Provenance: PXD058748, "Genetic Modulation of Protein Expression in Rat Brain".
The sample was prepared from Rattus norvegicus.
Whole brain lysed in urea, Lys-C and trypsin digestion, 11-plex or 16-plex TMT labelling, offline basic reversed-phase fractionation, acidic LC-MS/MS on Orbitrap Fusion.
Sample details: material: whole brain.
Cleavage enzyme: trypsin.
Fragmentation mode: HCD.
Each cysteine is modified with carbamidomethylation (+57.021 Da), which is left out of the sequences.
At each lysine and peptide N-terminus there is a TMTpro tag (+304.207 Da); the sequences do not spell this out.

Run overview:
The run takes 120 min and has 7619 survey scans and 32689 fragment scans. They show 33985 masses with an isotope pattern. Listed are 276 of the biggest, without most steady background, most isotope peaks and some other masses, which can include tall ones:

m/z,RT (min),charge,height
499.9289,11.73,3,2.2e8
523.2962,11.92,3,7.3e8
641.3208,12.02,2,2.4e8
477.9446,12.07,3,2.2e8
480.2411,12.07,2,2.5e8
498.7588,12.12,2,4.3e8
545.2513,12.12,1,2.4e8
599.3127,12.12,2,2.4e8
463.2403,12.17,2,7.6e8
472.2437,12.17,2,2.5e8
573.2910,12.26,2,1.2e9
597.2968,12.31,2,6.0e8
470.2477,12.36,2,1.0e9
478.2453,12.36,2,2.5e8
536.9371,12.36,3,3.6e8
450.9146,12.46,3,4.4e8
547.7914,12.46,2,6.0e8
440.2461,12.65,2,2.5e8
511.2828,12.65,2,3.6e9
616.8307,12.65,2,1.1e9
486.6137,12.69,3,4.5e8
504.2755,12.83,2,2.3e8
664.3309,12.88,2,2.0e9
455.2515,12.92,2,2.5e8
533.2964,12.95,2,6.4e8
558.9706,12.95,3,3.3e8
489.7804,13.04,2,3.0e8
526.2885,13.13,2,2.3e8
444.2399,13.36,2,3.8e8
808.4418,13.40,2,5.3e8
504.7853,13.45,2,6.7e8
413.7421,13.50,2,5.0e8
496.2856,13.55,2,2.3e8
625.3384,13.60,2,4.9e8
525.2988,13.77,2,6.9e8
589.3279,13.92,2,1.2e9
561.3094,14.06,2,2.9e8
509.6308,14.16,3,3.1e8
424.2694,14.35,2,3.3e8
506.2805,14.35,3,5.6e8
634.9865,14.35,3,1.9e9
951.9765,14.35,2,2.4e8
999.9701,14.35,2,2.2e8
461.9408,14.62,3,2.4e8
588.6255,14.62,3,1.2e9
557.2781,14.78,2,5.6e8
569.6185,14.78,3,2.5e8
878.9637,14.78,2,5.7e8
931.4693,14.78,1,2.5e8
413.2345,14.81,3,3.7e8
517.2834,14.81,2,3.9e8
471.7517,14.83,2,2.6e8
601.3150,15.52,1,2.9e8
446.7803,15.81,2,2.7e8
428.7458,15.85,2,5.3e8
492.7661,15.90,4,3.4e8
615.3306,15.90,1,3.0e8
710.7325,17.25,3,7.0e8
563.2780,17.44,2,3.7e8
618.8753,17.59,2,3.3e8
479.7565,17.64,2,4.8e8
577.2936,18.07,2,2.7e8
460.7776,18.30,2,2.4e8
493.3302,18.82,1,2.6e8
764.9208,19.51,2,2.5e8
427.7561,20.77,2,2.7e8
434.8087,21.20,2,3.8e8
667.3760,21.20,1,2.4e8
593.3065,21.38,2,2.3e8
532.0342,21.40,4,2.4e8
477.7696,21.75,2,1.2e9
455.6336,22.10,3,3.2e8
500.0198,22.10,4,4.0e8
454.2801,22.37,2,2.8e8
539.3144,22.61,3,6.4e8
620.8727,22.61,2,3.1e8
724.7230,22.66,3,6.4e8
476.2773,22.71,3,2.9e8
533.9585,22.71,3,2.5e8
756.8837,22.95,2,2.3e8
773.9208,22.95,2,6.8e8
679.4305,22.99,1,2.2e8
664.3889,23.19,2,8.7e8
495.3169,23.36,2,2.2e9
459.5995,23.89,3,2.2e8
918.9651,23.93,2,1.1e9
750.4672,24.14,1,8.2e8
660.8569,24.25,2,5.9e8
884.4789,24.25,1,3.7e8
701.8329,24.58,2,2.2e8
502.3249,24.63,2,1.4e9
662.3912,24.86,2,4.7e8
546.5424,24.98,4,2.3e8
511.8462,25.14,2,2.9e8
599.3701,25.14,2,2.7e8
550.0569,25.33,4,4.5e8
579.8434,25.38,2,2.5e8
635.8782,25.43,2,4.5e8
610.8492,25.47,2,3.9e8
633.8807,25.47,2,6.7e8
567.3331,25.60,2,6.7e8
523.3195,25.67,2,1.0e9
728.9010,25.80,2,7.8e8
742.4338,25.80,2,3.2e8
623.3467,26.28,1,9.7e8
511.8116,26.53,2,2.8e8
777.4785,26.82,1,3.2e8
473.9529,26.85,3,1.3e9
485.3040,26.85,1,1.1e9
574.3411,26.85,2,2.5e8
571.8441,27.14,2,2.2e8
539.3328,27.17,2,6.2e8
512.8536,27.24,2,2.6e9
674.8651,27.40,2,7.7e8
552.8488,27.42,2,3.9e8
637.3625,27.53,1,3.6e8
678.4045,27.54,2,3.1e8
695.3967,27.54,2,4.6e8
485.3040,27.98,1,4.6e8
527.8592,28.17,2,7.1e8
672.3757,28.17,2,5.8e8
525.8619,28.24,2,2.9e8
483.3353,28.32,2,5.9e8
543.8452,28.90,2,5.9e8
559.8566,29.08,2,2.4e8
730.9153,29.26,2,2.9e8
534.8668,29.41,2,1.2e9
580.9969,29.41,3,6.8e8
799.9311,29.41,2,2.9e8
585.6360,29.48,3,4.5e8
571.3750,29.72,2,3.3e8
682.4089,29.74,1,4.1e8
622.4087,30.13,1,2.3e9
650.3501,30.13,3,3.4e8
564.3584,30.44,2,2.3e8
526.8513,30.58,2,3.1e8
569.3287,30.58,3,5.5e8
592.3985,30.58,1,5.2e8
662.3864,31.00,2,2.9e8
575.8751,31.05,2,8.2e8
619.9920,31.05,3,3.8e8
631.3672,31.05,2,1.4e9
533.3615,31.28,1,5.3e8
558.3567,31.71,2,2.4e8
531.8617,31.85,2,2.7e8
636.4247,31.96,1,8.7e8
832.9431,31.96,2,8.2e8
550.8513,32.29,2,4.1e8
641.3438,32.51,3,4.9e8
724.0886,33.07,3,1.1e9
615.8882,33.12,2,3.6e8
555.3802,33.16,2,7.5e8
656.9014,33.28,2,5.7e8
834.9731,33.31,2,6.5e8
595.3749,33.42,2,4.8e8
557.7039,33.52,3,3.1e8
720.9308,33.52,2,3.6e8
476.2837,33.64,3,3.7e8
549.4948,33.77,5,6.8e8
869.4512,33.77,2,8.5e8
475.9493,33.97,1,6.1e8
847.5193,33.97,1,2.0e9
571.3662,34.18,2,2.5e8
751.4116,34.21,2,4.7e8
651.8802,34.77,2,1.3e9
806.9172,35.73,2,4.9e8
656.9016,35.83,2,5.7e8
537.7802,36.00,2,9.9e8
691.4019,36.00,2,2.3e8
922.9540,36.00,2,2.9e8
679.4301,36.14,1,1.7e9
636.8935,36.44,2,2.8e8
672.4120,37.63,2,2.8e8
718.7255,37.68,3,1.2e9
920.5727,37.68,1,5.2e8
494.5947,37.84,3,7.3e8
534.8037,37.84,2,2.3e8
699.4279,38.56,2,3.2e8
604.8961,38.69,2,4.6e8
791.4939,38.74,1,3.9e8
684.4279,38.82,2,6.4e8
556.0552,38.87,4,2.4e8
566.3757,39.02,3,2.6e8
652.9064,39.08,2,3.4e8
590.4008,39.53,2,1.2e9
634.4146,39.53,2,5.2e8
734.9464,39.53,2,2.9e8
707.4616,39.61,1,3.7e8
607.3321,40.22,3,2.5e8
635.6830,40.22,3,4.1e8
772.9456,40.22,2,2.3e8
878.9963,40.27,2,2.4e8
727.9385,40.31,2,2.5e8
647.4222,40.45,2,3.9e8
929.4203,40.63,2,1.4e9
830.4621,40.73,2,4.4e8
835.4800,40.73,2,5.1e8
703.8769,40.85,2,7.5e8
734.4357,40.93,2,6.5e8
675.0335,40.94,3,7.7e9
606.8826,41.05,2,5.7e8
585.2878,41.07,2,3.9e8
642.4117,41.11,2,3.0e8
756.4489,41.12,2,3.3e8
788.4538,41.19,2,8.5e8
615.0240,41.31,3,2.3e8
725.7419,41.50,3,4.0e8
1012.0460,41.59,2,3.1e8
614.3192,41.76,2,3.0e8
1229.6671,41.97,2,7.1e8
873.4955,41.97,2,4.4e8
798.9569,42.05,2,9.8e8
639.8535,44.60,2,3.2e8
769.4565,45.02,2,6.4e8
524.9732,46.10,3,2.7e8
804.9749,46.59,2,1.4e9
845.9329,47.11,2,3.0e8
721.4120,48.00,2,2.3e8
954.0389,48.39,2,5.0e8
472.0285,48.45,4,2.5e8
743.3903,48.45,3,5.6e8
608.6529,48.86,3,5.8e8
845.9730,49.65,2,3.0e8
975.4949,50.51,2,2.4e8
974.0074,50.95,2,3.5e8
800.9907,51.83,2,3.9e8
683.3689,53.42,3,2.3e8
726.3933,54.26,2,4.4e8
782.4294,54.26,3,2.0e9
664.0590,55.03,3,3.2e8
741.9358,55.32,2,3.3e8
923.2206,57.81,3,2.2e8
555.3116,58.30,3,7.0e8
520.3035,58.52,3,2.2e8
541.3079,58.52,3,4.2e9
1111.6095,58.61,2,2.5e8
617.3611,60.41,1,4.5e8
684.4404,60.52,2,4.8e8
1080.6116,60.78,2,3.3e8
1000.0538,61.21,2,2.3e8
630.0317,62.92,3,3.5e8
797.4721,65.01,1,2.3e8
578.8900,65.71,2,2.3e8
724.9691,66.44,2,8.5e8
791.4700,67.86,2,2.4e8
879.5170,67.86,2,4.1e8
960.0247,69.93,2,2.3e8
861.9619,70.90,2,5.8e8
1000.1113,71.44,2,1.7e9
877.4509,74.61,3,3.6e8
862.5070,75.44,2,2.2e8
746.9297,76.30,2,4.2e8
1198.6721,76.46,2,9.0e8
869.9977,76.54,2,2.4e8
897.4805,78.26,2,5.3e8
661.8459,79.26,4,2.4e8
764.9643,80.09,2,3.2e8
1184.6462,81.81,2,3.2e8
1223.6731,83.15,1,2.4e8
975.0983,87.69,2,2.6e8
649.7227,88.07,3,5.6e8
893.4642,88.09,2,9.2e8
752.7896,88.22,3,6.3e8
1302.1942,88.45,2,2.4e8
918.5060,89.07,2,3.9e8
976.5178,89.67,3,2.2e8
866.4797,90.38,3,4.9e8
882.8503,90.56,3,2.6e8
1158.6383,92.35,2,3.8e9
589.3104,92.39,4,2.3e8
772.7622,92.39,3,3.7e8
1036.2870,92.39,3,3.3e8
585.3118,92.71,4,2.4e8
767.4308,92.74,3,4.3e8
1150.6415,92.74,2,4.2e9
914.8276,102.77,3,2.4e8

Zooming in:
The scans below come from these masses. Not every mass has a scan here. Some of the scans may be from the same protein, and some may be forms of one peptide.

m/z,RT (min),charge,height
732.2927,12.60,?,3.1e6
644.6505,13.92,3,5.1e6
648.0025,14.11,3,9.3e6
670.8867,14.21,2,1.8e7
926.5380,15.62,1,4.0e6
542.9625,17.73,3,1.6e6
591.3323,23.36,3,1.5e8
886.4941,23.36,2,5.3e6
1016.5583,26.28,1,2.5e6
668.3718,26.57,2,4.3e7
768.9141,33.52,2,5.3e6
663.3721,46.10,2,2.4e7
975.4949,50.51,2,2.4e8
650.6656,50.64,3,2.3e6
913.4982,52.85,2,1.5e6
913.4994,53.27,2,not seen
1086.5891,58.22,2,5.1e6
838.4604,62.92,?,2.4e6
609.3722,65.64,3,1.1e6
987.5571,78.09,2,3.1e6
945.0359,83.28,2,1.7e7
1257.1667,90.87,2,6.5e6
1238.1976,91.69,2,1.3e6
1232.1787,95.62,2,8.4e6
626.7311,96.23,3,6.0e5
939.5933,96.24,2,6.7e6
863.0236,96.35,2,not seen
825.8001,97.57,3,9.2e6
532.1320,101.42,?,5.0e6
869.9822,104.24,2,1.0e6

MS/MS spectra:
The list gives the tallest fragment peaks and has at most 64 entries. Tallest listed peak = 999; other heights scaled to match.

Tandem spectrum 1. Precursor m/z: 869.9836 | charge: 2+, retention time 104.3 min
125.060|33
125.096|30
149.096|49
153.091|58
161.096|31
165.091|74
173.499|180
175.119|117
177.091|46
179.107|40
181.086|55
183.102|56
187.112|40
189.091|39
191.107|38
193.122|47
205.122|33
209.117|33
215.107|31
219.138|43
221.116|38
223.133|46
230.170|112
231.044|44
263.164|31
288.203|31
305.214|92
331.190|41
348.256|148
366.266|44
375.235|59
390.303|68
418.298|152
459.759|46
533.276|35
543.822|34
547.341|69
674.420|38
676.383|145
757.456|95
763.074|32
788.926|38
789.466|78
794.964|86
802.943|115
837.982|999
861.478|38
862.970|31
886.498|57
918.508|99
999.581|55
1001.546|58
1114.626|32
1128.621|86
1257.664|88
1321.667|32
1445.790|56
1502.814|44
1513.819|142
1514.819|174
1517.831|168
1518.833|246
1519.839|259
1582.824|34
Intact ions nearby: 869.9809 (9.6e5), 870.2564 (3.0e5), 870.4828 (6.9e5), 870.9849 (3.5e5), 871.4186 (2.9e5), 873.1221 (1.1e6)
Hits:
1) LEELEM(+15.99)LVSSLR	99%
Protein: Tenascin (Tnc, A0A8I6ARC1)
Labelled peaks:
175.119 → y1
288.203 → y2
375.235 → y3
674.420 → y6
1321.667 → y11
418.298 → b1
547.341 → b2
676.383 → b3
789.466 → b4
918.508 → b5
757.456 → y7-CH4SO
886.498 → y8-CH4SO
999.581 → y9-CH4SO
1128.621 → y10-CH4SO
1257.664 → y11-CH4SO
1001.546 → b6-CH4SO
1114.626 → b7-CH4SO
390.303 → a1
837.982 → p-CH4SO^2
305.214 → whole tag

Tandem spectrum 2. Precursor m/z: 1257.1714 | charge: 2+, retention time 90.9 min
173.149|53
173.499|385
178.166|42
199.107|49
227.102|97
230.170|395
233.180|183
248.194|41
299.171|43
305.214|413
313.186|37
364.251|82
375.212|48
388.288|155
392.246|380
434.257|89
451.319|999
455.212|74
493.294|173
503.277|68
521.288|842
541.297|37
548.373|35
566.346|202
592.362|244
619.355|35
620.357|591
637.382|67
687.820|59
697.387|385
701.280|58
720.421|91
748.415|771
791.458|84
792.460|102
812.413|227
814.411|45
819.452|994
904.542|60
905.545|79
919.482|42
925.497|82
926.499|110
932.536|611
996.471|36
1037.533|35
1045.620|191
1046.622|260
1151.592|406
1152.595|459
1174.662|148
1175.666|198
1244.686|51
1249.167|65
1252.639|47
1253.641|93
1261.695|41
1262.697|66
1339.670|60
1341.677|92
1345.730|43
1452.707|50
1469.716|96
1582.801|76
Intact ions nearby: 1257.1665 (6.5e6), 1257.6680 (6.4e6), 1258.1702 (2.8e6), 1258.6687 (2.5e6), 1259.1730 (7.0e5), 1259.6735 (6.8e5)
Hits:
1) SEVQAIIESTPELDMDK	99%
Protein: C-Jun-amino-terminal kinase-interacting protein 4 (Spag9, A0A0G2K6E8)
Labelled peaks:
451.319 → y1
566.346 → y2
697.387 → y3
812.413 → y4
925.497 → y5
1151.592 → y7
1252.639 → y8
1339.670 → y9
392.246 → b1
521.288 → b2
620.357 → b3
748.415 → b4
819.452 → b5
932.536 → b6
1045.620 → b7
1174.662 → b8
1261.695 → b9
503.277 → b2-H2O
364.251 → a1
493.294 → a2
592.362 → a3
720.421 → a4
791.458 → a5
904.542 → a6
199.107 → internal TP
227.102 → internal PE
299.171 → internal VQA
313.186 → internal QAI
455.212 → internal PELD
701.280 → internal PELDMD
305.214 → whole tag
1152.595 → y7 M+1
1175.666 → b8 M+1

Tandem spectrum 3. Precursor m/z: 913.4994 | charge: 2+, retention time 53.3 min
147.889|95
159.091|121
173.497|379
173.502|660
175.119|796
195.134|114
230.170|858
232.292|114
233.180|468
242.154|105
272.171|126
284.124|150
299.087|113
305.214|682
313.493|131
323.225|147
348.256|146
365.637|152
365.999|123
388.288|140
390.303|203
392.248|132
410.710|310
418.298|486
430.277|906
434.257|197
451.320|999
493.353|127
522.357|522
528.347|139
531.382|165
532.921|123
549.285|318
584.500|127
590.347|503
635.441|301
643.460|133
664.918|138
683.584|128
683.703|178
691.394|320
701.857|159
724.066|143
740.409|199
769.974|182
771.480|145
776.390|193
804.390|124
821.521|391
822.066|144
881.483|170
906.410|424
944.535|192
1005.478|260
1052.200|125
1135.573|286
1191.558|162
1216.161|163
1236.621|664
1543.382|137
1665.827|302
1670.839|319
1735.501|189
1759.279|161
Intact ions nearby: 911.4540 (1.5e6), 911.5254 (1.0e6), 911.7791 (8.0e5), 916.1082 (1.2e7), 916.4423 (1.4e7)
Hits:
1) EDGEGNVWIAK	99%
Protein: Tubulin--tyrosine ligase (Ttl, G3V8C8)
Labelled peaks:
451.320 → y1
522.357 → y2
635.441 → y3
821.521 → y4
434.257 → b1
549.285 → b2
906.410 → b6
1005.478 → b7
1191.558 → b8
159.091 → imm W
305.214 → whole tag

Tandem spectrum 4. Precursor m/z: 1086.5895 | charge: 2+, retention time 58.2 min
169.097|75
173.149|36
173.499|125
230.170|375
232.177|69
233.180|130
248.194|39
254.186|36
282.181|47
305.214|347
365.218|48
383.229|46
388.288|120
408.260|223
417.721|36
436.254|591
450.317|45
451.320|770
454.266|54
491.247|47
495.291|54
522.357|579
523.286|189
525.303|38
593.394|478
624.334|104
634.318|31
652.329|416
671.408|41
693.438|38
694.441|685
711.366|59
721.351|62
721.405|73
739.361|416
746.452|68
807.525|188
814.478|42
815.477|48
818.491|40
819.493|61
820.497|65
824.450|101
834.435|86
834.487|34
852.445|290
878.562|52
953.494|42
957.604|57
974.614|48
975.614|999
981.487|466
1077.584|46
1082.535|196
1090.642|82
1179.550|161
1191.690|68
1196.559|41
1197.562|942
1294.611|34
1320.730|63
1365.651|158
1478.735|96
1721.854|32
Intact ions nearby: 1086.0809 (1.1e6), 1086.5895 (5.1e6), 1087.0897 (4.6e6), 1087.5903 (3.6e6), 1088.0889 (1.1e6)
Hits:
1) MSESLETDPAITAAK	99%
Protein: Ras-related protein Rab-3C (Rab3c, P62824)
Labelled peaks:
451.320 → y1
522.357 → y2
593.394 → y3
694.441 → y4
807.525 → y5
878.562 → y6
975.614 → y7
1090.642 → y8
1191.690 → y9
1320.730 → y10
436.254 → b1
523.286 → b2
652.329 → b3
739.361 → b4
852.445 → b5
981.487 → b6
1082.535 → b7
1197.562 → b8
1294.611 → b9
1365.651 → b10
1478.735 → b11
1721.854 → b14
957.604 → y7-H2O
634.318 → b3-H2O
721.351 → b4-H2O
834.435 → b5-H2O
1179.550 → b8-H2O
408.260 → a1
495.291 → a2
624.334 → a3
711.366 → a4
824.450 → a5
953.494 → a6
1077.584 → p-H2O^2
169.097 → internal PA
282.181 → internal PAI
383.229 → internal PAIT
454.266 → internal PAITA
525.303 → internal PAITAA
305.214 → whole tag

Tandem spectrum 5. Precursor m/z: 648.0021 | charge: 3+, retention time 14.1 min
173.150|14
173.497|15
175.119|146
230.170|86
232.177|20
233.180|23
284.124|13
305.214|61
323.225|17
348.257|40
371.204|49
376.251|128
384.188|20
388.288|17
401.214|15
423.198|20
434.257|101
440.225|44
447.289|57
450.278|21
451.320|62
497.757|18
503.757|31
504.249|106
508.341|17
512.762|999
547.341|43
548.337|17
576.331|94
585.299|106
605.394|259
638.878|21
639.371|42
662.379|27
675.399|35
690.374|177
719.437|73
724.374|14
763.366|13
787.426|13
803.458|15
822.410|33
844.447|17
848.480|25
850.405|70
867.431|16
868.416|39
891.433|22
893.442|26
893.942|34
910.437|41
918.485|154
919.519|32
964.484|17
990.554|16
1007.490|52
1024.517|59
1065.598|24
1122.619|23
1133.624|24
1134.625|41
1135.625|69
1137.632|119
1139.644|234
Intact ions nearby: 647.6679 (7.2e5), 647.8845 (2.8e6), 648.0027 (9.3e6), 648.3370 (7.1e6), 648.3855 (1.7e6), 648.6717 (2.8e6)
Hits:
1) ELQQDPGERPSPER	99%
Protein: Serine/threonine-protein phosphatase 4 regulatory subunit 1 (Ppp4r1, Q8VI02)
Labelled peaks:
175.119 → y1
401.214 → y3
585.299 → y5
371.204 → y6^2
1024.517 → y9
512.762 → y9^2
434.257 → b1
547.341 → b2
675.399 → b3
803.458 → b4
918.485 → b5
384.188 → y3-NH3
724.374 → y6-NH3
910.437 → y8-NH3
1007.490 → y9-NH3
503.757 → y9-H2O^2
504.249 → y9-NH3^2
284.124 → internal PGE
440.225 → internal PGER
305.214 → whole tag

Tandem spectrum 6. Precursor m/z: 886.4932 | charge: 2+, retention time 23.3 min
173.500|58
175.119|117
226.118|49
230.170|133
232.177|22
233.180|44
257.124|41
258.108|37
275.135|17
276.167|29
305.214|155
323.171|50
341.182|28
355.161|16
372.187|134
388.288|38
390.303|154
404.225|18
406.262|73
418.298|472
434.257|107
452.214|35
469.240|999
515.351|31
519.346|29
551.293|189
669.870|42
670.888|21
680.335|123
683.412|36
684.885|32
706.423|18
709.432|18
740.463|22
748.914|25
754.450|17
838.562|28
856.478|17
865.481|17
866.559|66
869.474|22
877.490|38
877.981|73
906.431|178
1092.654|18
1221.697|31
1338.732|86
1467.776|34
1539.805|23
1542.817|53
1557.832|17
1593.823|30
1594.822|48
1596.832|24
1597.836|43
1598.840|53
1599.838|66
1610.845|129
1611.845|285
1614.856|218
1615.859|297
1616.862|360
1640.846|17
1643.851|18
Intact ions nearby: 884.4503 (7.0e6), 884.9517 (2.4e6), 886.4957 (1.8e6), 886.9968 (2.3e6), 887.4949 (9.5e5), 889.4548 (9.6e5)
Hits:
1) EKPEEFQTR	99%
Protein: Catenin alpha-2 (Ctnna2, A0ABK0LFY4)
Labelled peaks:
175.119 → y1
276.167 → y2
404.225 → y3
551.293 → y4
680.335 → y5
906.431 → y7
1338.732 → y8
669.870 → y8^2
434.257 → b1
866.559 → b2
1092.654 → b4
1221.697 → b5
684.885 → b6^2
748.914 → b7^2
406.262 → a1
838.562 → a2
877.490 → p-H2O^2
877.981 → p-NH3^2
305.214 → whole tag

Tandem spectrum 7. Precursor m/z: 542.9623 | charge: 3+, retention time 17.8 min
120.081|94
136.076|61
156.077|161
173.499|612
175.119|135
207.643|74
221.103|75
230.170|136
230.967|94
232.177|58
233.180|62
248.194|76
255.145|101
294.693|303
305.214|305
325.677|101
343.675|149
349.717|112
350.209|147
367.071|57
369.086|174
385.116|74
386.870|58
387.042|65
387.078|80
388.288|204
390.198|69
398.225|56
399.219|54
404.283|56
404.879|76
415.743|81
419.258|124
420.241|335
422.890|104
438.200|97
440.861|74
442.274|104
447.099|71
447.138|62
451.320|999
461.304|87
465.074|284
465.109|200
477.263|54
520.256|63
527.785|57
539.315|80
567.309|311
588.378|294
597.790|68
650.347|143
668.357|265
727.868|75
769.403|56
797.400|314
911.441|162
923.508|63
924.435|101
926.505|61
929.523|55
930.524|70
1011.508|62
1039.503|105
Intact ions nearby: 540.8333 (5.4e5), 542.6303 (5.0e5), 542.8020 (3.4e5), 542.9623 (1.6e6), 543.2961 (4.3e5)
Hits:
1) DFTENQHK	99%
Protein: Ubiquitin carboxyl-terminal hydrolase 8 (Usp8, D3ZN39)
Labelled peaks:
451.320 → y1
588.378 → y2
294.693 → y2^2
415.743 → y4^2
420.241 → b1
567.309 → b2
668.357 → b3
797.400 → b4
911.441 → b5
1039.503 → b6
350.209 → y3-NH3^2
650.347 → b3-H2O
539.315 → a2
769.403 → a4
1011.508 → a6
120.081 → imm F
305.214 → whole tag

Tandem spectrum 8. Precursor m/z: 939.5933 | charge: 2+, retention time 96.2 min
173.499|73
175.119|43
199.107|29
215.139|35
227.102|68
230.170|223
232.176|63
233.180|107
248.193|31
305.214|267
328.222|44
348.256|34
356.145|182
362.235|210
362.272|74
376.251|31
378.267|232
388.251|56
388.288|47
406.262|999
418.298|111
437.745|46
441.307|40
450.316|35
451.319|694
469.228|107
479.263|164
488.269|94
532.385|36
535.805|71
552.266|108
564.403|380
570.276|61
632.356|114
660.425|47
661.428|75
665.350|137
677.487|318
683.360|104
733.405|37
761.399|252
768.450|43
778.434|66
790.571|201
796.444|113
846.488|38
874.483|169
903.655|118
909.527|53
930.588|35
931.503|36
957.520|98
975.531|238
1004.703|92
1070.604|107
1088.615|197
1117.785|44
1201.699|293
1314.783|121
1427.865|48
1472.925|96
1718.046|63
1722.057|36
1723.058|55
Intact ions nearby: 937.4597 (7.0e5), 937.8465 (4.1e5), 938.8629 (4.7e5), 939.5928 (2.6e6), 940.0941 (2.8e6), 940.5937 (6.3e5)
Hits:
1) TPEELTLLLIK	99%
Protein: Pleckstrin homology domain containing A5 (Plekha5, E9PTG5)
Labelled peaks:
451.319 → y1
564.403 → y2
677.487 → y3
790.571 → y4
903.655 → y5
1004.703 → y6
1117.785 → y7
1472.925 → y10
406.262 → b1
632.356 → b3
761.399 → b4
874.483 → b5
975.531 → b6
1088.615 → b7
1201.699 → b8
1314.783 → b9
1427.865 → b10
957.520 → b6-H2O
1070.604 → b7-H2O
378.267 → a1
733.405 → a4
846.488 → a5
930.588 → p-H2O^2
199.107 → internal PE-CO
215.139 → internal LT
227.102 → internal PE
328.222 → internal LTL
356.145 → internal PEE
441.307 → internal LTLL
469.228 → internal PEEL
570.276 → internal PEELT
683.360 → internal PEELTL
305.214 → whole tag

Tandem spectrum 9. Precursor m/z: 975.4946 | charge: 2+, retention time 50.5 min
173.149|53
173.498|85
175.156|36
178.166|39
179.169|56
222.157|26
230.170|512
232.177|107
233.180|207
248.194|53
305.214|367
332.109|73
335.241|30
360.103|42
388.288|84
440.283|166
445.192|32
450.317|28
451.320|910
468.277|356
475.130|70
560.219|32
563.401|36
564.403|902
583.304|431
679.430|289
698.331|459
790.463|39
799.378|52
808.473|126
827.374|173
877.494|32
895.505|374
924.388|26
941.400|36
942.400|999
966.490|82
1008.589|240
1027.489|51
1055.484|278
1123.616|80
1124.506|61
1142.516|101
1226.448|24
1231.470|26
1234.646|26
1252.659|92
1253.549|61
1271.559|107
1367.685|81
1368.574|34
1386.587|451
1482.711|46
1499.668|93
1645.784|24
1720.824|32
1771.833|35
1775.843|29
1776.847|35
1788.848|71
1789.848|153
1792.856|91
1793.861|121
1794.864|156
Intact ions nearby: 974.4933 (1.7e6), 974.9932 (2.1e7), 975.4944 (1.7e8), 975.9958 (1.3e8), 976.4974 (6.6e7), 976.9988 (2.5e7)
Hits:
1) YDDEDISEDIK	99%
Protein: V-type proton ATPase subunit H (Atp6v1h, A0A8I5ZWI2)
Labelled peaks:
451.320 → y1
564.403 → y2
679.430 → y3
808.473 → y4
895.505 → y5
1008.589 → y6
1123.616 → y7
1252.659 → y8
1367.685 → y9
1482.711 → y10
468.277 → b1
583.304 → b2
698.331 → b3
827.374 → b4
942.400 → b5
1055.484 → b6
1142.516 → b7
1271.559 → b8
1386.587 → b9
1499.668 → b10
790.463 → y4-H2O
877.494 → y5-H2O
1234.646 → y8-H2O
924.388 → b5-H2O
1124.506 → b7-H2O
1253.549 → b8-H2O
1368.574 → b9-H2O
440.283 → a1
799.378 → a4
1027.489 → a6
966.490 → p-H2O^2
332.109 → internal SED
360.103 → internal DDE
445.192 → internal EDIS
475.130 → internal DDED
305.214 → whole tag

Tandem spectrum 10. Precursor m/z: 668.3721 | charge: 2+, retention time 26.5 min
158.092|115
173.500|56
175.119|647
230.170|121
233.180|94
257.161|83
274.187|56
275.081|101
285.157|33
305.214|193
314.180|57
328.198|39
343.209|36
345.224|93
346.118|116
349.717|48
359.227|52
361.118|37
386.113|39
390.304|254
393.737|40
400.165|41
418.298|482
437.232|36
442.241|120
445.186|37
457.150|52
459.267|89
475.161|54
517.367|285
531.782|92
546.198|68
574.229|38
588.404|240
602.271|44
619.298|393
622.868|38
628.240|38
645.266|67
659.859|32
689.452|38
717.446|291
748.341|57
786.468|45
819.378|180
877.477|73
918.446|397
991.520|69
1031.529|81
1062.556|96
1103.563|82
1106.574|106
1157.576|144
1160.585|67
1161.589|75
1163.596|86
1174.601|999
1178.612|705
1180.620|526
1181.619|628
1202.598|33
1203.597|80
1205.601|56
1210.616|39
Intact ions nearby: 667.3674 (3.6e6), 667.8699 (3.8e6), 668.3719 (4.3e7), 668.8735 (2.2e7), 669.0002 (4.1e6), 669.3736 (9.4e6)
Hits:
1) IVAECNAVR	99%
Protein: Catenin alpha-2 (Ctnna2, A0ABK0LFY4)
Labelled peaks:
175.119 → y1
274.187 → y2
345.224 → y3
459.267 → y4
619.298 → y5
748.341 → y6
819.378 → y7
918.446 → y8
418.298 → b1
517.367 → b2
588.404 → b3
717.446 → b4
877.477 → b5
991.520 → b6
1062.556 → b7
158.092 → y1-NH3
257.161 → y2-NH3
328.198 → y3-NH3
442.241 → y4-NH3
602.271 → y5-NH3
390.304 → a1
689.452 → a4
659.859 → p-NH3^2
275.081 → internal CN
285.157 → internal NAV
346.118 → internal CNA
361.118 → internal AEC
445.186 → internal CNAV
475.161 → internal AECN
305.214 → whole tag

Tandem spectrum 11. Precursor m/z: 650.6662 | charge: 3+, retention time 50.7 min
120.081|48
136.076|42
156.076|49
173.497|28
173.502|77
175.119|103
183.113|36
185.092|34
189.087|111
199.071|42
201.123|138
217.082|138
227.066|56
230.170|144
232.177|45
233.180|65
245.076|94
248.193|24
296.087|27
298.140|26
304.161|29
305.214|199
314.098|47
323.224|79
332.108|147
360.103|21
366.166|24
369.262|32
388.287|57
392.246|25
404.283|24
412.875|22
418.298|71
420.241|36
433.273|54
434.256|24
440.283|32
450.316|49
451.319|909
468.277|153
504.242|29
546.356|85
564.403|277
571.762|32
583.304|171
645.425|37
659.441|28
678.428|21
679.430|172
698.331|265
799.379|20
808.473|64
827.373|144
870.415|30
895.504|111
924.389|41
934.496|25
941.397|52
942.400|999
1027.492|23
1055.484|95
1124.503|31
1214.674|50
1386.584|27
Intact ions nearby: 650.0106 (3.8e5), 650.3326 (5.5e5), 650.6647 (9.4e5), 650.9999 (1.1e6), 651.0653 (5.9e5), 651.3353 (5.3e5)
Same neutral mass as scan 9, in a different charge state and at about the same time. Recurring here: that scan's b5, b6, b9, y1, y2, y3, y4 and y5.
Hits:
1) YDDEDISEDIK	99%
Protein: V-type proton ATPase subunit H (Atp6v1h, A0A8I5ZWI2)
Labelled peaks:
451.319 → y1
564.403 → y2
679.430 → y3
808.473 → y4
895.504 → y5
468.277 → b1
583.304 → b2
698.331 → b3
827.373 → b4
942.400 → b5
1055.484 → b6
1386.584 → b9
924.389 → b5-H2O
1124.503 → b7-H2O
440.283 → a1
799.379 → a4
1027.492 → a6
183.113 → internal IS-H2O
189.087 → internal SE-CO
199.071 → internal SE-H2O
201.123 → internal IS
217.082 → internal SE
227.066 → internal DE-H2O
245.076 → internal DE
314.098 → internal SED-H2O
332.108 → internal SED
360.103 → internal DDE
136.076 → imm Y
305.214 → whole tag

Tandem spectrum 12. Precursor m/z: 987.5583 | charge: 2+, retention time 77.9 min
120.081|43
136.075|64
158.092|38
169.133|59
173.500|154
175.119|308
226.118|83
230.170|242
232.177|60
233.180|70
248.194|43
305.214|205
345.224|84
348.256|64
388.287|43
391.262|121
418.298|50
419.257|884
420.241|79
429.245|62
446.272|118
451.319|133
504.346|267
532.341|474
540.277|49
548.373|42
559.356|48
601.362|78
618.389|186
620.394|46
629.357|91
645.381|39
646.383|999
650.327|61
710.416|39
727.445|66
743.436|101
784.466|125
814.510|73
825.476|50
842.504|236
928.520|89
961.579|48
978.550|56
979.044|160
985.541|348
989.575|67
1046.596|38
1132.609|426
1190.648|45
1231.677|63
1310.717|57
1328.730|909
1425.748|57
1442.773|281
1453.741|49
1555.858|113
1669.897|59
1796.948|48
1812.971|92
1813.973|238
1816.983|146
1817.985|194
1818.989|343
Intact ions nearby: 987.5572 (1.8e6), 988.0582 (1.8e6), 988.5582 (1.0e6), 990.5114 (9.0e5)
Hits:
1) NLNPVFGGSGPALTGLR	99%
Protein: Ubiquitin carboxyl-terminal hydrolase 8 (Usp8, D3ZN39)
Labelled peaks:
175.119 → y1
345.224 → y3
446.272 → y4
559.356 → y5
727.445 → y7
784.466 → y8
928.520 → y10
985.541 → y11
1132.609 → y12
1231.677 → y13
1328.730 → y14
1442.773 → y15
1555.858 → y16
419.257 → b1
532.341 → b2
646.383 → b3
743.436 → b4
842.504 → b5
989.575 → b6
1046.596 → b7
1190.648 → b9
158.092 → y1-NH3
429.245 → y4-NH3
710.416 → y7-NH3
1310.717 → y14-H2O
1425.748 → y15-NH3
629.357 → b3-NH3
825.476 → b5-NH3
1669.897 → b15-NH3
391.262 → a1
504.346 → a2
618.389 → a3
814.510 → a5
961.579 → a6
978.550 → p-H2O^2
979.044 → p-NH3^2
226.118 → internal GPA
120.081 → imm F
305.214 → whole tag

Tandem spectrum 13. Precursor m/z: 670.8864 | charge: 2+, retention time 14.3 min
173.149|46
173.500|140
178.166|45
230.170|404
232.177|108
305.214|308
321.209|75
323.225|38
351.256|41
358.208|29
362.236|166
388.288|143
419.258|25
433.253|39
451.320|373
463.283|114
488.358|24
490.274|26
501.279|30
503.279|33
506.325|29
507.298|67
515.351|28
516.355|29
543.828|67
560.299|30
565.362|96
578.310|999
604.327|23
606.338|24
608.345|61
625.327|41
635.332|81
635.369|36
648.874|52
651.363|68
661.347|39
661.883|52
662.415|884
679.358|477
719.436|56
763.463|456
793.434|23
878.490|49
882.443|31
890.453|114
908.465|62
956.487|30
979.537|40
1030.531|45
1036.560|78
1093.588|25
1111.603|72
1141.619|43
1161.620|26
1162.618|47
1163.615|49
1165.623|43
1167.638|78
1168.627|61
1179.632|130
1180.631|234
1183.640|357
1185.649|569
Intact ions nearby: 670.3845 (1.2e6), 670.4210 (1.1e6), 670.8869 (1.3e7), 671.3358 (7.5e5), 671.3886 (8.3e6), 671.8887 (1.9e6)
Hits:
1) GTDTPNK	99%
Protein: C-Jun-amino-terminal kinase-interacting protein 4 (Spag9, A0A0G2K6E8)
Labelled peaks:
451.320 → y1
565.362 → y2
662.415 → y3
763.463 → y4
878.490 → y5
979.537 → y6
490.274 → y6^2
362.236 → b1
463.283 → b2
578.310 → b3
679.358 → b4
890.453 → b6
560.299 → b3-H2O
661.347 → b4-H2O
651.363 → a4
661.883 → p-H2O^2
305.214 → whole tag

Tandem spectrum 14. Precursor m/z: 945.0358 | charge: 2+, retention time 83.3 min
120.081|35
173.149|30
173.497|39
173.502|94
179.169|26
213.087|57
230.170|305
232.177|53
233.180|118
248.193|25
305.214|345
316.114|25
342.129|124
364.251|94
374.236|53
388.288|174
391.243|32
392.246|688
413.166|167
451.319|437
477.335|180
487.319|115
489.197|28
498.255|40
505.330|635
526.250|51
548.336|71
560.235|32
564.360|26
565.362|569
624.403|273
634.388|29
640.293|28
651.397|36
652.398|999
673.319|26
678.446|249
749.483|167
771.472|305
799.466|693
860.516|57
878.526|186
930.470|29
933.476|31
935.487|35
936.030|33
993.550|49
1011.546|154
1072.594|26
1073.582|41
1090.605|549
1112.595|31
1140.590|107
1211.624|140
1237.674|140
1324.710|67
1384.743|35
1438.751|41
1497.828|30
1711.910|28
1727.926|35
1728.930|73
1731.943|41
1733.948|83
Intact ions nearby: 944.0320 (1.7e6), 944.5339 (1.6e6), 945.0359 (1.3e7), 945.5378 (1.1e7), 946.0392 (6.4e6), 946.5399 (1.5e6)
Hits:
1) SLFFPDEAINK	99%
Protein: Glutamate--cysteine ligase catalytic subunit (Gclc, P19468)
Labelled peaks:
451.319 → y1
565.362 → y2
678.446 → y3
749.483 → y4
878.526 → y5
993.550 → y6
1090.605 → y7
1237.674 → y8
1384.743 → y9
1497.828 → y10
392.246 → b1
505.330 → b2
652.398 → b3
799.466 → b4
1011.546 → b6
1140.590 → b7
1211.624 → b8
1324.710 → b9
1438.751 → b10
548.336 → y2-NH3
860.516 → y5-H2O
1072.594 → y7-H2O
1073.582 → y7-NH3
487.319 → b2-H2O
634.388 → b3-H2O
364.251 → a1
477.335 → a2
624.403 → a3
771.472 → a4
1112.595 → a7
936.030 → p-H2O^2
213.087 → internal PD
316.114 → internal DEA
342.129 → internal PDE
413.166 → internal PDEA
489.197 → internal FPDE
526.250 → internal PDEAI
640.293 → internal PDEAIN
120.081 → imm F
305.214 → whole tag

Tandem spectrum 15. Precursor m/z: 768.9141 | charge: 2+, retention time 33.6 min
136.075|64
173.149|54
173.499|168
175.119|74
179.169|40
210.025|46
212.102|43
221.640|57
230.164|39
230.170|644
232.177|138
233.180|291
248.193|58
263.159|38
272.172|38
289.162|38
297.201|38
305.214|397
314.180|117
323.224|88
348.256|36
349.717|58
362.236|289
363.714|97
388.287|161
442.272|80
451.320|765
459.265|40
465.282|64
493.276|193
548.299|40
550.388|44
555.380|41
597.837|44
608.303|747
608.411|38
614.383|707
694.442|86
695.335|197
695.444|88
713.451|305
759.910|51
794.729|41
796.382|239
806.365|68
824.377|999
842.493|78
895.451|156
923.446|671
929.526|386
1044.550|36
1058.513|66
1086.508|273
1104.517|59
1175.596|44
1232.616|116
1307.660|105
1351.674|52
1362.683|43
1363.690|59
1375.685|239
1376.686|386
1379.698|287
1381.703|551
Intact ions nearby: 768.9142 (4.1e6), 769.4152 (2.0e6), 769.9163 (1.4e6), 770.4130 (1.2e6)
Hits:
1) GMDSEVYK	99%
Protein: Potassium/sodium hyperpolarization-activated cyclic nucleotide-gated channel 1 (Hcn1, Q9JKB0)
Labelled peaks:
451.320 → y1
614.383 → y2
713.451 → y3
842.493 → y4
929.526 → y5
1044.550 → y6
1175.596 → y7
362.236 → b1
493.276 → b2
608.303 → b3
695.335 → b4
824.377 → b5
923.446 → b6
1086.508 → b7
695.444 → y3-H2O
806.365 → b5-H2O
465.282 → a2
796.382 → a5
895.451 → a6
1058.513 → a7
759.910 → p-H2O^2
136.075 → imm Y
305.214 → whole tag

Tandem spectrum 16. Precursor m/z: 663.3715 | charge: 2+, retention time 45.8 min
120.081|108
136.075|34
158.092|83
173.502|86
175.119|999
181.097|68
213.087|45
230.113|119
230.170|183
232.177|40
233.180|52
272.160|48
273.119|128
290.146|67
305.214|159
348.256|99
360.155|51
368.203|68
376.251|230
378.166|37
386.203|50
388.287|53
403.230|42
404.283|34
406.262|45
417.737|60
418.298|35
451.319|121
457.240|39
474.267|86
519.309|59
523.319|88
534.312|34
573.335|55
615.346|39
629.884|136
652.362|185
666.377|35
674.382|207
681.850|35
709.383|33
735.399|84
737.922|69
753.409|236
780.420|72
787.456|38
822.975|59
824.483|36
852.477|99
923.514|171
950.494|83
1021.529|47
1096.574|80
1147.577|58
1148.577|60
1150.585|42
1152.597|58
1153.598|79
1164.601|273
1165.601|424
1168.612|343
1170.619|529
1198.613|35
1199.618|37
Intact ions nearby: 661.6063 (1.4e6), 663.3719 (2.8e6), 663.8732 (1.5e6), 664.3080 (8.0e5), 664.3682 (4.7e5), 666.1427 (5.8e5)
Hits:
1) AFETVAIDR	85%
2) AFETVALDR	15%
I/L variants: identical fragment masses.
Protein: Potassium/sodium hyperpolarization-activated cyclic nucleotide-gated channel 1 (Hcn1, Q9JKB0) (or a close relative)
Labelled peaks, assuming the first:
175.119 → y1
290.146 → y2
403.230 → y3
474.267 → y4
573.335 → y5
674.382 → y6
950.494 → y8
376.251 → b1
523.319 → b2
652.362 → b3
753.409 → b4
852.477 → b5
923.514 → b6
158.092 → y1-NH3
273.119 → y2-NH3
386.203 → y3-NH3
457.240 → y4-NH3
735.399 → b4-H2O
348.256 → a1
824.483 → a5
272.160 → internal TVA
360.155 → internal FET-H2O
378.166 → internal FET
120.081 → imm F
305.214 → whole tag

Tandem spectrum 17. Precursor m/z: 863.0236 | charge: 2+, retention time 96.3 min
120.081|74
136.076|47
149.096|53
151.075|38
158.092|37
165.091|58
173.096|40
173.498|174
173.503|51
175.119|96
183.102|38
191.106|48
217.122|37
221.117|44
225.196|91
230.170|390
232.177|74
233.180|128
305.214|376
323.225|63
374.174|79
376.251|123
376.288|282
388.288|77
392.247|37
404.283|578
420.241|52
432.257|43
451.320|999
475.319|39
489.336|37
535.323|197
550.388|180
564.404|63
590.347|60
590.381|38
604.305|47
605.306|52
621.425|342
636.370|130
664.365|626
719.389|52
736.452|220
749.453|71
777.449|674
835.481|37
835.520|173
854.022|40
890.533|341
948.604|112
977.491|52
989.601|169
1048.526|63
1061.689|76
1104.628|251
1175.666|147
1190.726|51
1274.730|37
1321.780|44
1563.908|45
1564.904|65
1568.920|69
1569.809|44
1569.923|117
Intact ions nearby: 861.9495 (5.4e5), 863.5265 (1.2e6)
Hits:
1) VMEIIVDAVK	99%
Protein: ribonucleoside-diphosphate reductase (Rrm2b, D4ADQ1)
Labelled peaks:
451.320 → y1
550.388 → y2
621.425 → y3
736.452 → y4
835.520 → y5
948.604 → y6
1061.689 → y7
1190.726 → y8
1321.780 → y9
404.283 → b1
535.323 → b2
664.365 → b3
777.449 → b4
890.533 → b5
989.601 → b6
1104.628 → b7
1175.666 → b8
1274.730 → b9
376.288 → a1
636.370 → a3
749.453 → a4
854.022 → p-H2O^2
374.174 → internal MEI
305.214 → whole tag

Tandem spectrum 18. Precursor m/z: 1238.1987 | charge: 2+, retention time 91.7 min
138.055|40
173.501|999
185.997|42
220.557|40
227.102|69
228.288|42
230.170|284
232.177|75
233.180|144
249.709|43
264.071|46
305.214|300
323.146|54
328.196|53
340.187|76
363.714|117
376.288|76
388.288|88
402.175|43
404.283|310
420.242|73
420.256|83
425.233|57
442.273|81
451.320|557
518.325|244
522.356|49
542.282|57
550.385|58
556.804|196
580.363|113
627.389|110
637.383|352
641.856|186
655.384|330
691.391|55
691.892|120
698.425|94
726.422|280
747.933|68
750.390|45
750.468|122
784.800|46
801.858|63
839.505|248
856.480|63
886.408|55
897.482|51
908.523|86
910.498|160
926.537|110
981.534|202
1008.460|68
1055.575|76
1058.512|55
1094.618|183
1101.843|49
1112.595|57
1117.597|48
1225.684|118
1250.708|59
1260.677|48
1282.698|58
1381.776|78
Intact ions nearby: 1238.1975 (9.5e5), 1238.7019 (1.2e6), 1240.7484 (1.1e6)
Hits:
1) VNHALSEGLGVIACIGEK	99%
Protein: Triosephosphate isomerase (Tpi1, P48500)
Labelled peaks:
451.320 → y1
580.363 → y2
637.383 → y3
750.468 → y4
910.498 → y5
981.534 → y6
1094.618 → y7
1250.708 → y9
404.283 → b1
518.325 → b2
655.384 → b3
726.422 → b4
839.505 → b5
926.537 → b6
1055.575 → b7
1112.595 → b8
1225.684 → b9
1282.698 → b10
641.856 → b10^2
1381.776 → b11
691.391 → b11^2
747.933 → b12^2
908.523 → b6-H2O
376.288 → a1
627.389 → a3
698.425 → a4
323.146 → internal NHA
305.214 → whole tag

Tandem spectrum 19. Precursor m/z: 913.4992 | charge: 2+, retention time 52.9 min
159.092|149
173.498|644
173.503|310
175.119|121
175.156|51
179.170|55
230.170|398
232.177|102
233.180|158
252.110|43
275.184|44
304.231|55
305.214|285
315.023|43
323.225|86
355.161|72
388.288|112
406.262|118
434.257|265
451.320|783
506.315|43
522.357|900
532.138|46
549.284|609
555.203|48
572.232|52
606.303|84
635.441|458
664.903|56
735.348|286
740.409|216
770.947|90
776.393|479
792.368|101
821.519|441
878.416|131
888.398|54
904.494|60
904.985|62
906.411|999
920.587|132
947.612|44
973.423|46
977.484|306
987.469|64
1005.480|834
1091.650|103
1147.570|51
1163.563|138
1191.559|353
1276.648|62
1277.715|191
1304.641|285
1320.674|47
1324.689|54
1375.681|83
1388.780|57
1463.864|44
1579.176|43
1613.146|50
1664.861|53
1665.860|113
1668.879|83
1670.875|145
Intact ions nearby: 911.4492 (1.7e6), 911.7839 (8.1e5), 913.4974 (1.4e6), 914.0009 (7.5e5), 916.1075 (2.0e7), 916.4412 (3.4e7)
Same precursor as scan 3 and at about the same time. Shared peaks include that scan's b2, b6, b7, b8, y1, y2, y3 and y4.
Hits:
1) EDGEGNVWIAK	99%
Protein: Tubulin--tyrosine ligase (Ttl, G3V8C8)
Labelled peaks:
451.320 → y1
522.357 → y2
635.441 → y3
821.519 → y4
920.587 → y5
1091.650 → y7
1277.715 → y9
434.257 → b1
549.284 → b2
606.303 → b3
735.348 → b4
792.368 → b5
906.411 → b6
1005.480 → b7
1191.559 → b8
1304.641 → b9
1375.681 → b10
888.398 → b6-H2O
987.469 → b7-H2O
406.262 → a1
878.416 → a6
977.484 → a7
1163.563 → a8
1276.648 → a9
904.494 → p-H2O^2
904.985 → p-NH3^2
159.092 → imm W
305.214 → whole tag

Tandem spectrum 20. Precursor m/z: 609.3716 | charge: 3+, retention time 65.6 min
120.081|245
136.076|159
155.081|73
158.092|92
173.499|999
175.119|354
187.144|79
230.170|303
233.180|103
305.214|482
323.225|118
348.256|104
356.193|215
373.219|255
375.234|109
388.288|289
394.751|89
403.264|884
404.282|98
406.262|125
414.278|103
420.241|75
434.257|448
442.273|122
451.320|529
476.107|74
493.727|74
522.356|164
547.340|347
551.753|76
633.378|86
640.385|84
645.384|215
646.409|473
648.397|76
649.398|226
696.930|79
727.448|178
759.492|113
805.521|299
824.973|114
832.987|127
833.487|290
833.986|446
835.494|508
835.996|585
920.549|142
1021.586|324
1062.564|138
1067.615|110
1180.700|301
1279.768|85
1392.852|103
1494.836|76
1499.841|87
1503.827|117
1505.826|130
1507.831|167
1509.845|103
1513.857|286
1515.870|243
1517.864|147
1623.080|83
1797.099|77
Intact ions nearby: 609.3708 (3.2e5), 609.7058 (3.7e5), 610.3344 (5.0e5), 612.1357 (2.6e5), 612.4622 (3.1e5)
Hits:
1) ELVLFDKPTR	50%
2) EIVLFDKPTR	50%
I/L variants: identical fragment masses.
Protein: Divergent protein kinase domain 1B (Dipk1b, Q5FVL3)
Labelled peaks, assuming the first:
175.119 → y1
373.219 → y3
805.521 → y4
403.264 → y4^2
920.549 → y5
1067.615 → y6
1180.700 → y7
1279.768 → y8
640.385 → y8^2
1392.852 → y9
696.930 → y9^2
434.257 → b1
547.340 → b2
646.409 → b3
759.492 → b4
1021.586 → b6
727.448 → b7^2
158.092 → y1-NH3
356.193 → y3-NH3
394.751 → y4-NH3^2
406.262 → a1
645.384 → internal DKP
120.081 → imm F
305.214 → whole tag

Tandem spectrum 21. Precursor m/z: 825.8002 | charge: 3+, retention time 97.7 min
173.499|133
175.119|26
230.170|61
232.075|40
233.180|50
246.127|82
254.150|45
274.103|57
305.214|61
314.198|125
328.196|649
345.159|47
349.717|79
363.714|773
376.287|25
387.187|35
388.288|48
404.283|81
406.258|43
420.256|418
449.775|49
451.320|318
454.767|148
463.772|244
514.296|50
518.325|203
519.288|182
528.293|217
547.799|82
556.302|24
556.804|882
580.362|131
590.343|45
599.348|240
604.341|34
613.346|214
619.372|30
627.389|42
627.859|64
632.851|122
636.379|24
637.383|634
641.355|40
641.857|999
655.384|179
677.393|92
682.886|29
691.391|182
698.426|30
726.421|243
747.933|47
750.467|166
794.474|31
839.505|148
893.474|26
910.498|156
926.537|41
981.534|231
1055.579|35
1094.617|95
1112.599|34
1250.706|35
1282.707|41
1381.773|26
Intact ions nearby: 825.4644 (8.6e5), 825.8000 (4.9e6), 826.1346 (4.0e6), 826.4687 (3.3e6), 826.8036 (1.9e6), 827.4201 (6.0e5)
Same neutral mass as scan 18, at another charge, but 6 min later. Recurring here: that scan's y1, y2, y3, y4, y5, y6, y7 and y9.
Hits:
1) VNHALSEGLGVIACIGEK	99%
Protein: Triosephosphate isomerase (Tpi1, P48500)
Labelled peaks:
451.320 → y1
580.362 → y2
637.383 → y3
750.467 → y4
910.498 → y5
981.534 → y6
1094.617 → y7
1250.706 → y9
404.283 → b1
518.325 → b2
655.384 → b3
328.196 → b3^2
726.421 → b4
363.714 → b4^2
839.505 → b5
420.256 → b5^2
926.537 → b6
463.772 → b6^2
1055.579 → b7
528.293 → b7^2
1112.599 → b8
556.804 → b8^2
613.346 → b9^2
1282.707 → b10
641.857 → b10^2
1381.773 → b11
691.391 → b11^2
747.933 → b12^2
619.372 → y3-H2O
893.474 → y5-NH3
454.767 → b6-H2O^2
519.288 → b7-H2O^2
547.799 → b8-H2O^2
604.341 → b9-H2O^2
632.851 → b10-H2O^2
376.287 → a1
627.389 → a3
698.426 → a4
232.075 → internal AC
274.103 → internal SEG
345.159 → internal IAC
387.187 → internal LSEG
305.214 → whole tag

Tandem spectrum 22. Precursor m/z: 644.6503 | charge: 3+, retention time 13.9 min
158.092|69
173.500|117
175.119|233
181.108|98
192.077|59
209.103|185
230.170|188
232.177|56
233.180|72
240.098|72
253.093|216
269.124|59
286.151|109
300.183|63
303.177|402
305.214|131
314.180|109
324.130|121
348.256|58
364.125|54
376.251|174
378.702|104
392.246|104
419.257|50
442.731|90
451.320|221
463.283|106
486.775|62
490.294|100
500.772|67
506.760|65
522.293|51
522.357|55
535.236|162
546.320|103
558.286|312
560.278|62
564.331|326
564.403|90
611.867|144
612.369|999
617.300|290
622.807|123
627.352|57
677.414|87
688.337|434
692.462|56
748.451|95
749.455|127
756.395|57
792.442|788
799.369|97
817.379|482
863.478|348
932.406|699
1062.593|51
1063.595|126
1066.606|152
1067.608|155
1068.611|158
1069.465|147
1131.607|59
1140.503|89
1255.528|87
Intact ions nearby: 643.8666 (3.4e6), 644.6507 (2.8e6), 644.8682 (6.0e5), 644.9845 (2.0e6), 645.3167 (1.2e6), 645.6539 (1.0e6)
Hits:
1) ASTLDAHDEAGGAEQR	99%
Protein: Serine/threonine-protein phosphatase 4 regulatory subunit 1 (Ppp4r1, Q8VI02)
Labelled peaks:
175.119 → y1
303.177 → y2
560.278 → y5
617.300 → y6
688.337 → y7
817.379 → y8
932.406 → y9
1069.465 → y10
535.236 → y10^2
1140.503 → y11
1255.528 → y12
376.251 → b1
463.283 → b2
564.331 → b3
677.414 → b4
792.442 → b5
863.478 → b6
500.772 → b7^2
558.286 → b8^2
622.807 → b9^2
158.092 → y1-NH3
286.151 → y2-NH3
799.369 → y8-H2O
546.320 → b3-H2O
348.256 → a1
181.108 → internal AH-CO
209.103 → internal AH
253.093 → internal HD
324.130 → internal DAH
305.214 → whole tag

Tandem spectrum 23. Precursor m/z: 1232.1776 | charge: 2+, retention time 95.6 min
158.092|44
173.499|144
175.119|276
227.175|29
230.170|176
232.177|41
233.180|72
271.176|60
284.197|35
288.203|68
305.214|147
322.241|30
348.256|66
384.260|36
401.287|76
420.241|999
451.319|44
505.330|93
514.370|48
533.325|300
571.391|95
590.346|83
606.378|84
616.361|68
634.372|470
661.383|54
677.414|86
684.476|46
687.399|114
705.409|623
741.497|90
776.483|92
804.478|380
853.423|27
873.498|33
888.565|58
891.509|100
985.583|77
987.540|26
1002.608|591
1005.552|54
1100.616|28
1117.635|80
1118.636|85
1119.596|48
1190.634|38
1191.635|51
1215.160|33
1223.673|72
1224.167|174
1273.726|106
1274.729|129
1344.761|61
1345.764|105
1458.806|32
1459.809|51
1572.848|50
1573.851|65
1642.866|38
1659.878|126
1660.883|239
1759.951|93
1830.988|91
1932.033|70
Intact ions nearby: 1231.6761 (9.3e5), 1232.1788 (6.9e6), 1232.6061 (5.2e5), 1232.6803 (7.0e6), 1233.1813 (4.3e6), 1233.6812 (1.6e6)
Hits:
1) DLTAVSNNAGVDNFGLGLLLR	99%
Protein: Succinyl-CoA:3-ketoacid coenzyme A transferase 1, mitochondrial (Oxct1, B2GV06)
Labelled peaks:
175.119 → y1
288.203 → y2
401.287 → y3
514.370 → y4
571.391 → y5
684.476 → y6
741.497 → y7
888.565 → y8
1002.608 → y9
1117.635 → y10
1273.726 → y12
1344.761 → y13
1458.806 → y14
1572.848 → y15
1659.878 → y16
420.241 → b1
533.325 → b2
634.372 → b3
705.409 → b4
804.478 → b5
891.509 → b6
1005.552 → b7
1119.596 → b8
1190.634 → b9
158.092 → y1-NH3
271.176 → y2-NH3
384.260 → y3-NH3
985.583 → y9-NH3
1100.616 → y10-NH3
1642.866 → y16-NH3
616.361 → b3-H2O
687.399 → b4-H2O
873.498 → b6-H2O
987.540 → b7-H2O
505.330 → a2
606.378 → a3
677.414 → a4
776.483 → a5
1223.673 → p-NH3^2
227.175 → internal LL
284.197 → internal LGL
305.214 → whole tag
1118.636 → y10 M+1
1191.635 → b9 M+1
1224.167 → p-NH3^2 M+1
1274.729 → y12 M+1
1459.809 → y14 M+1
1573.851 → y15 M+1
1660.883 → y16 M+1

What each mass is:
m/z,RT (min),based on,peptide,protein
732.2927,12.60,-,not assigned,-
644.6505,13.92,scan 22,ASTLDAHDEAGGAEQR,Ppp4r1
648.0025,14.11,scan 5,ELQQDPGERPSPER,Ppp4r1
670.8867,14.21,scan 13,GTDTPNK,Spag9
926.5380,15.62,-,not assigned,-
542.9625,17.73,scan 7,DFTENQHK,Usp8
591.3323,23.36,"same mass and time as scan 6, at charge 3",EKPEEFQTR,Ctnna2
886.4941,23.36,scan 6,EKPEEFQTR,Ctnna2
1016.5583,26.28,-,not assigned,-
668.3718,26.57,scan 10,IVAECNAVR,Ctnna2
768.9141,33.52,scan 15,GMDSEVYK,Hcn1
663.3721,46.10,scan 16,AFETVAIDR,Hcn1 (or a close relative)
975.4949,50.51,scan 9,YDDEDISEDIK,Atp6v1h
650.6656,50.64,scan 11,YDDEDISEDIK,Atp6v1h
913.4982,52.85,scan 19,EDGEGNVWIAK,Ttl
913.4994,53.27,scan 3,EDGEGNVWIAK,Ttl
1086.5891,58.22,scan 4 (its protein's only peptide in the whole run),MSESLETDPAITAAK,Rab3c (rests on one peptide)
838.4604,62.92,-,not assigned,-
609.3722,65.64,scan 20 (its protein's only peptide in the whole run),ELVLFDKPTR (I or L uncertain),Dipk1b (rests on one peptide)
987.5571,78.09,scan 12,NLNPVFGGSGPALTGLR,Usp8
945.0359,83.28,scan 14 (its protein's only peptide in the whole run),SLFFPDEAINK,Gclc (rests on one peptide)
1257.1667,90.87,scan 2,SEVQAIIESTPELDMDK,Spag9
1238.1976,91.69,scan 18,VNHALSEGLGVIACIGEK,Tpi1
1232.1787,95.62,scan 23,DLTAVSNNAGVDNFGLGLLLR,Oxct1
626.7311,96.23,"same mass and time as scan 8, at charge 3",TPEELTLLLIK,Plekha5
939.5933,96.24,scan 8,TPEELTLLLIK,Plekha5
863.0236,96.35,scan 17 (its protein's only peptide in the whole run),VMEIIVDAVK,Rrm2b (rests on one peptide)
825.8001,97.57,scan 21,VNHALSEGLGVIACIGEK,Tpi1
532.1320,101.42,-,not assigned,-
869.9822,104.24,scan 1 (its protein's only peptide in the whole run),LEELEM(+15.99)LVSSLR,Tnc (rests on one peptide)

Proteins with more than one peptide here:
- Scans 2 and 13: 2 peptides of C-Jun-amino-terminal kinase-interacting protein 4 (Spag9, A0A0G2K6E8). These scans cover residues 304-310 and 339-355 of its 1352 residues.
- Scans 5 and 22: 2 peptides of Serine/threonine-protein phosphatase 4 regulatory subunit 1 (Ppp4r1, Q8VI02). These scans cover residues 468-481 and 533-548 of its 951 residues.
- Scans 6 and 10: 2 peptides of Catenin alpha-2 (Ctnna2, A0ABK0LFY4). These scans cover residues 344-352 and 933-941 of its 966 residues.
- Scans 7 and 12: 2 peptides of Ubiquitin carboxyl-terminal hydrolase 8 (Usp8, D3ZN39). These scans cover residues 507-514 and 727-743 of its 1081 residues.
- Scans 15 and 16: 2 peptides of Potassium/sodium hyperpolarization-activated cyclic nucleotide-gated channel 1 (Hcn1, Q9JKB0). These scans cover residues 231-238 and 571-579 of its 902 residues. 1 of the peptides could also come from a close relative.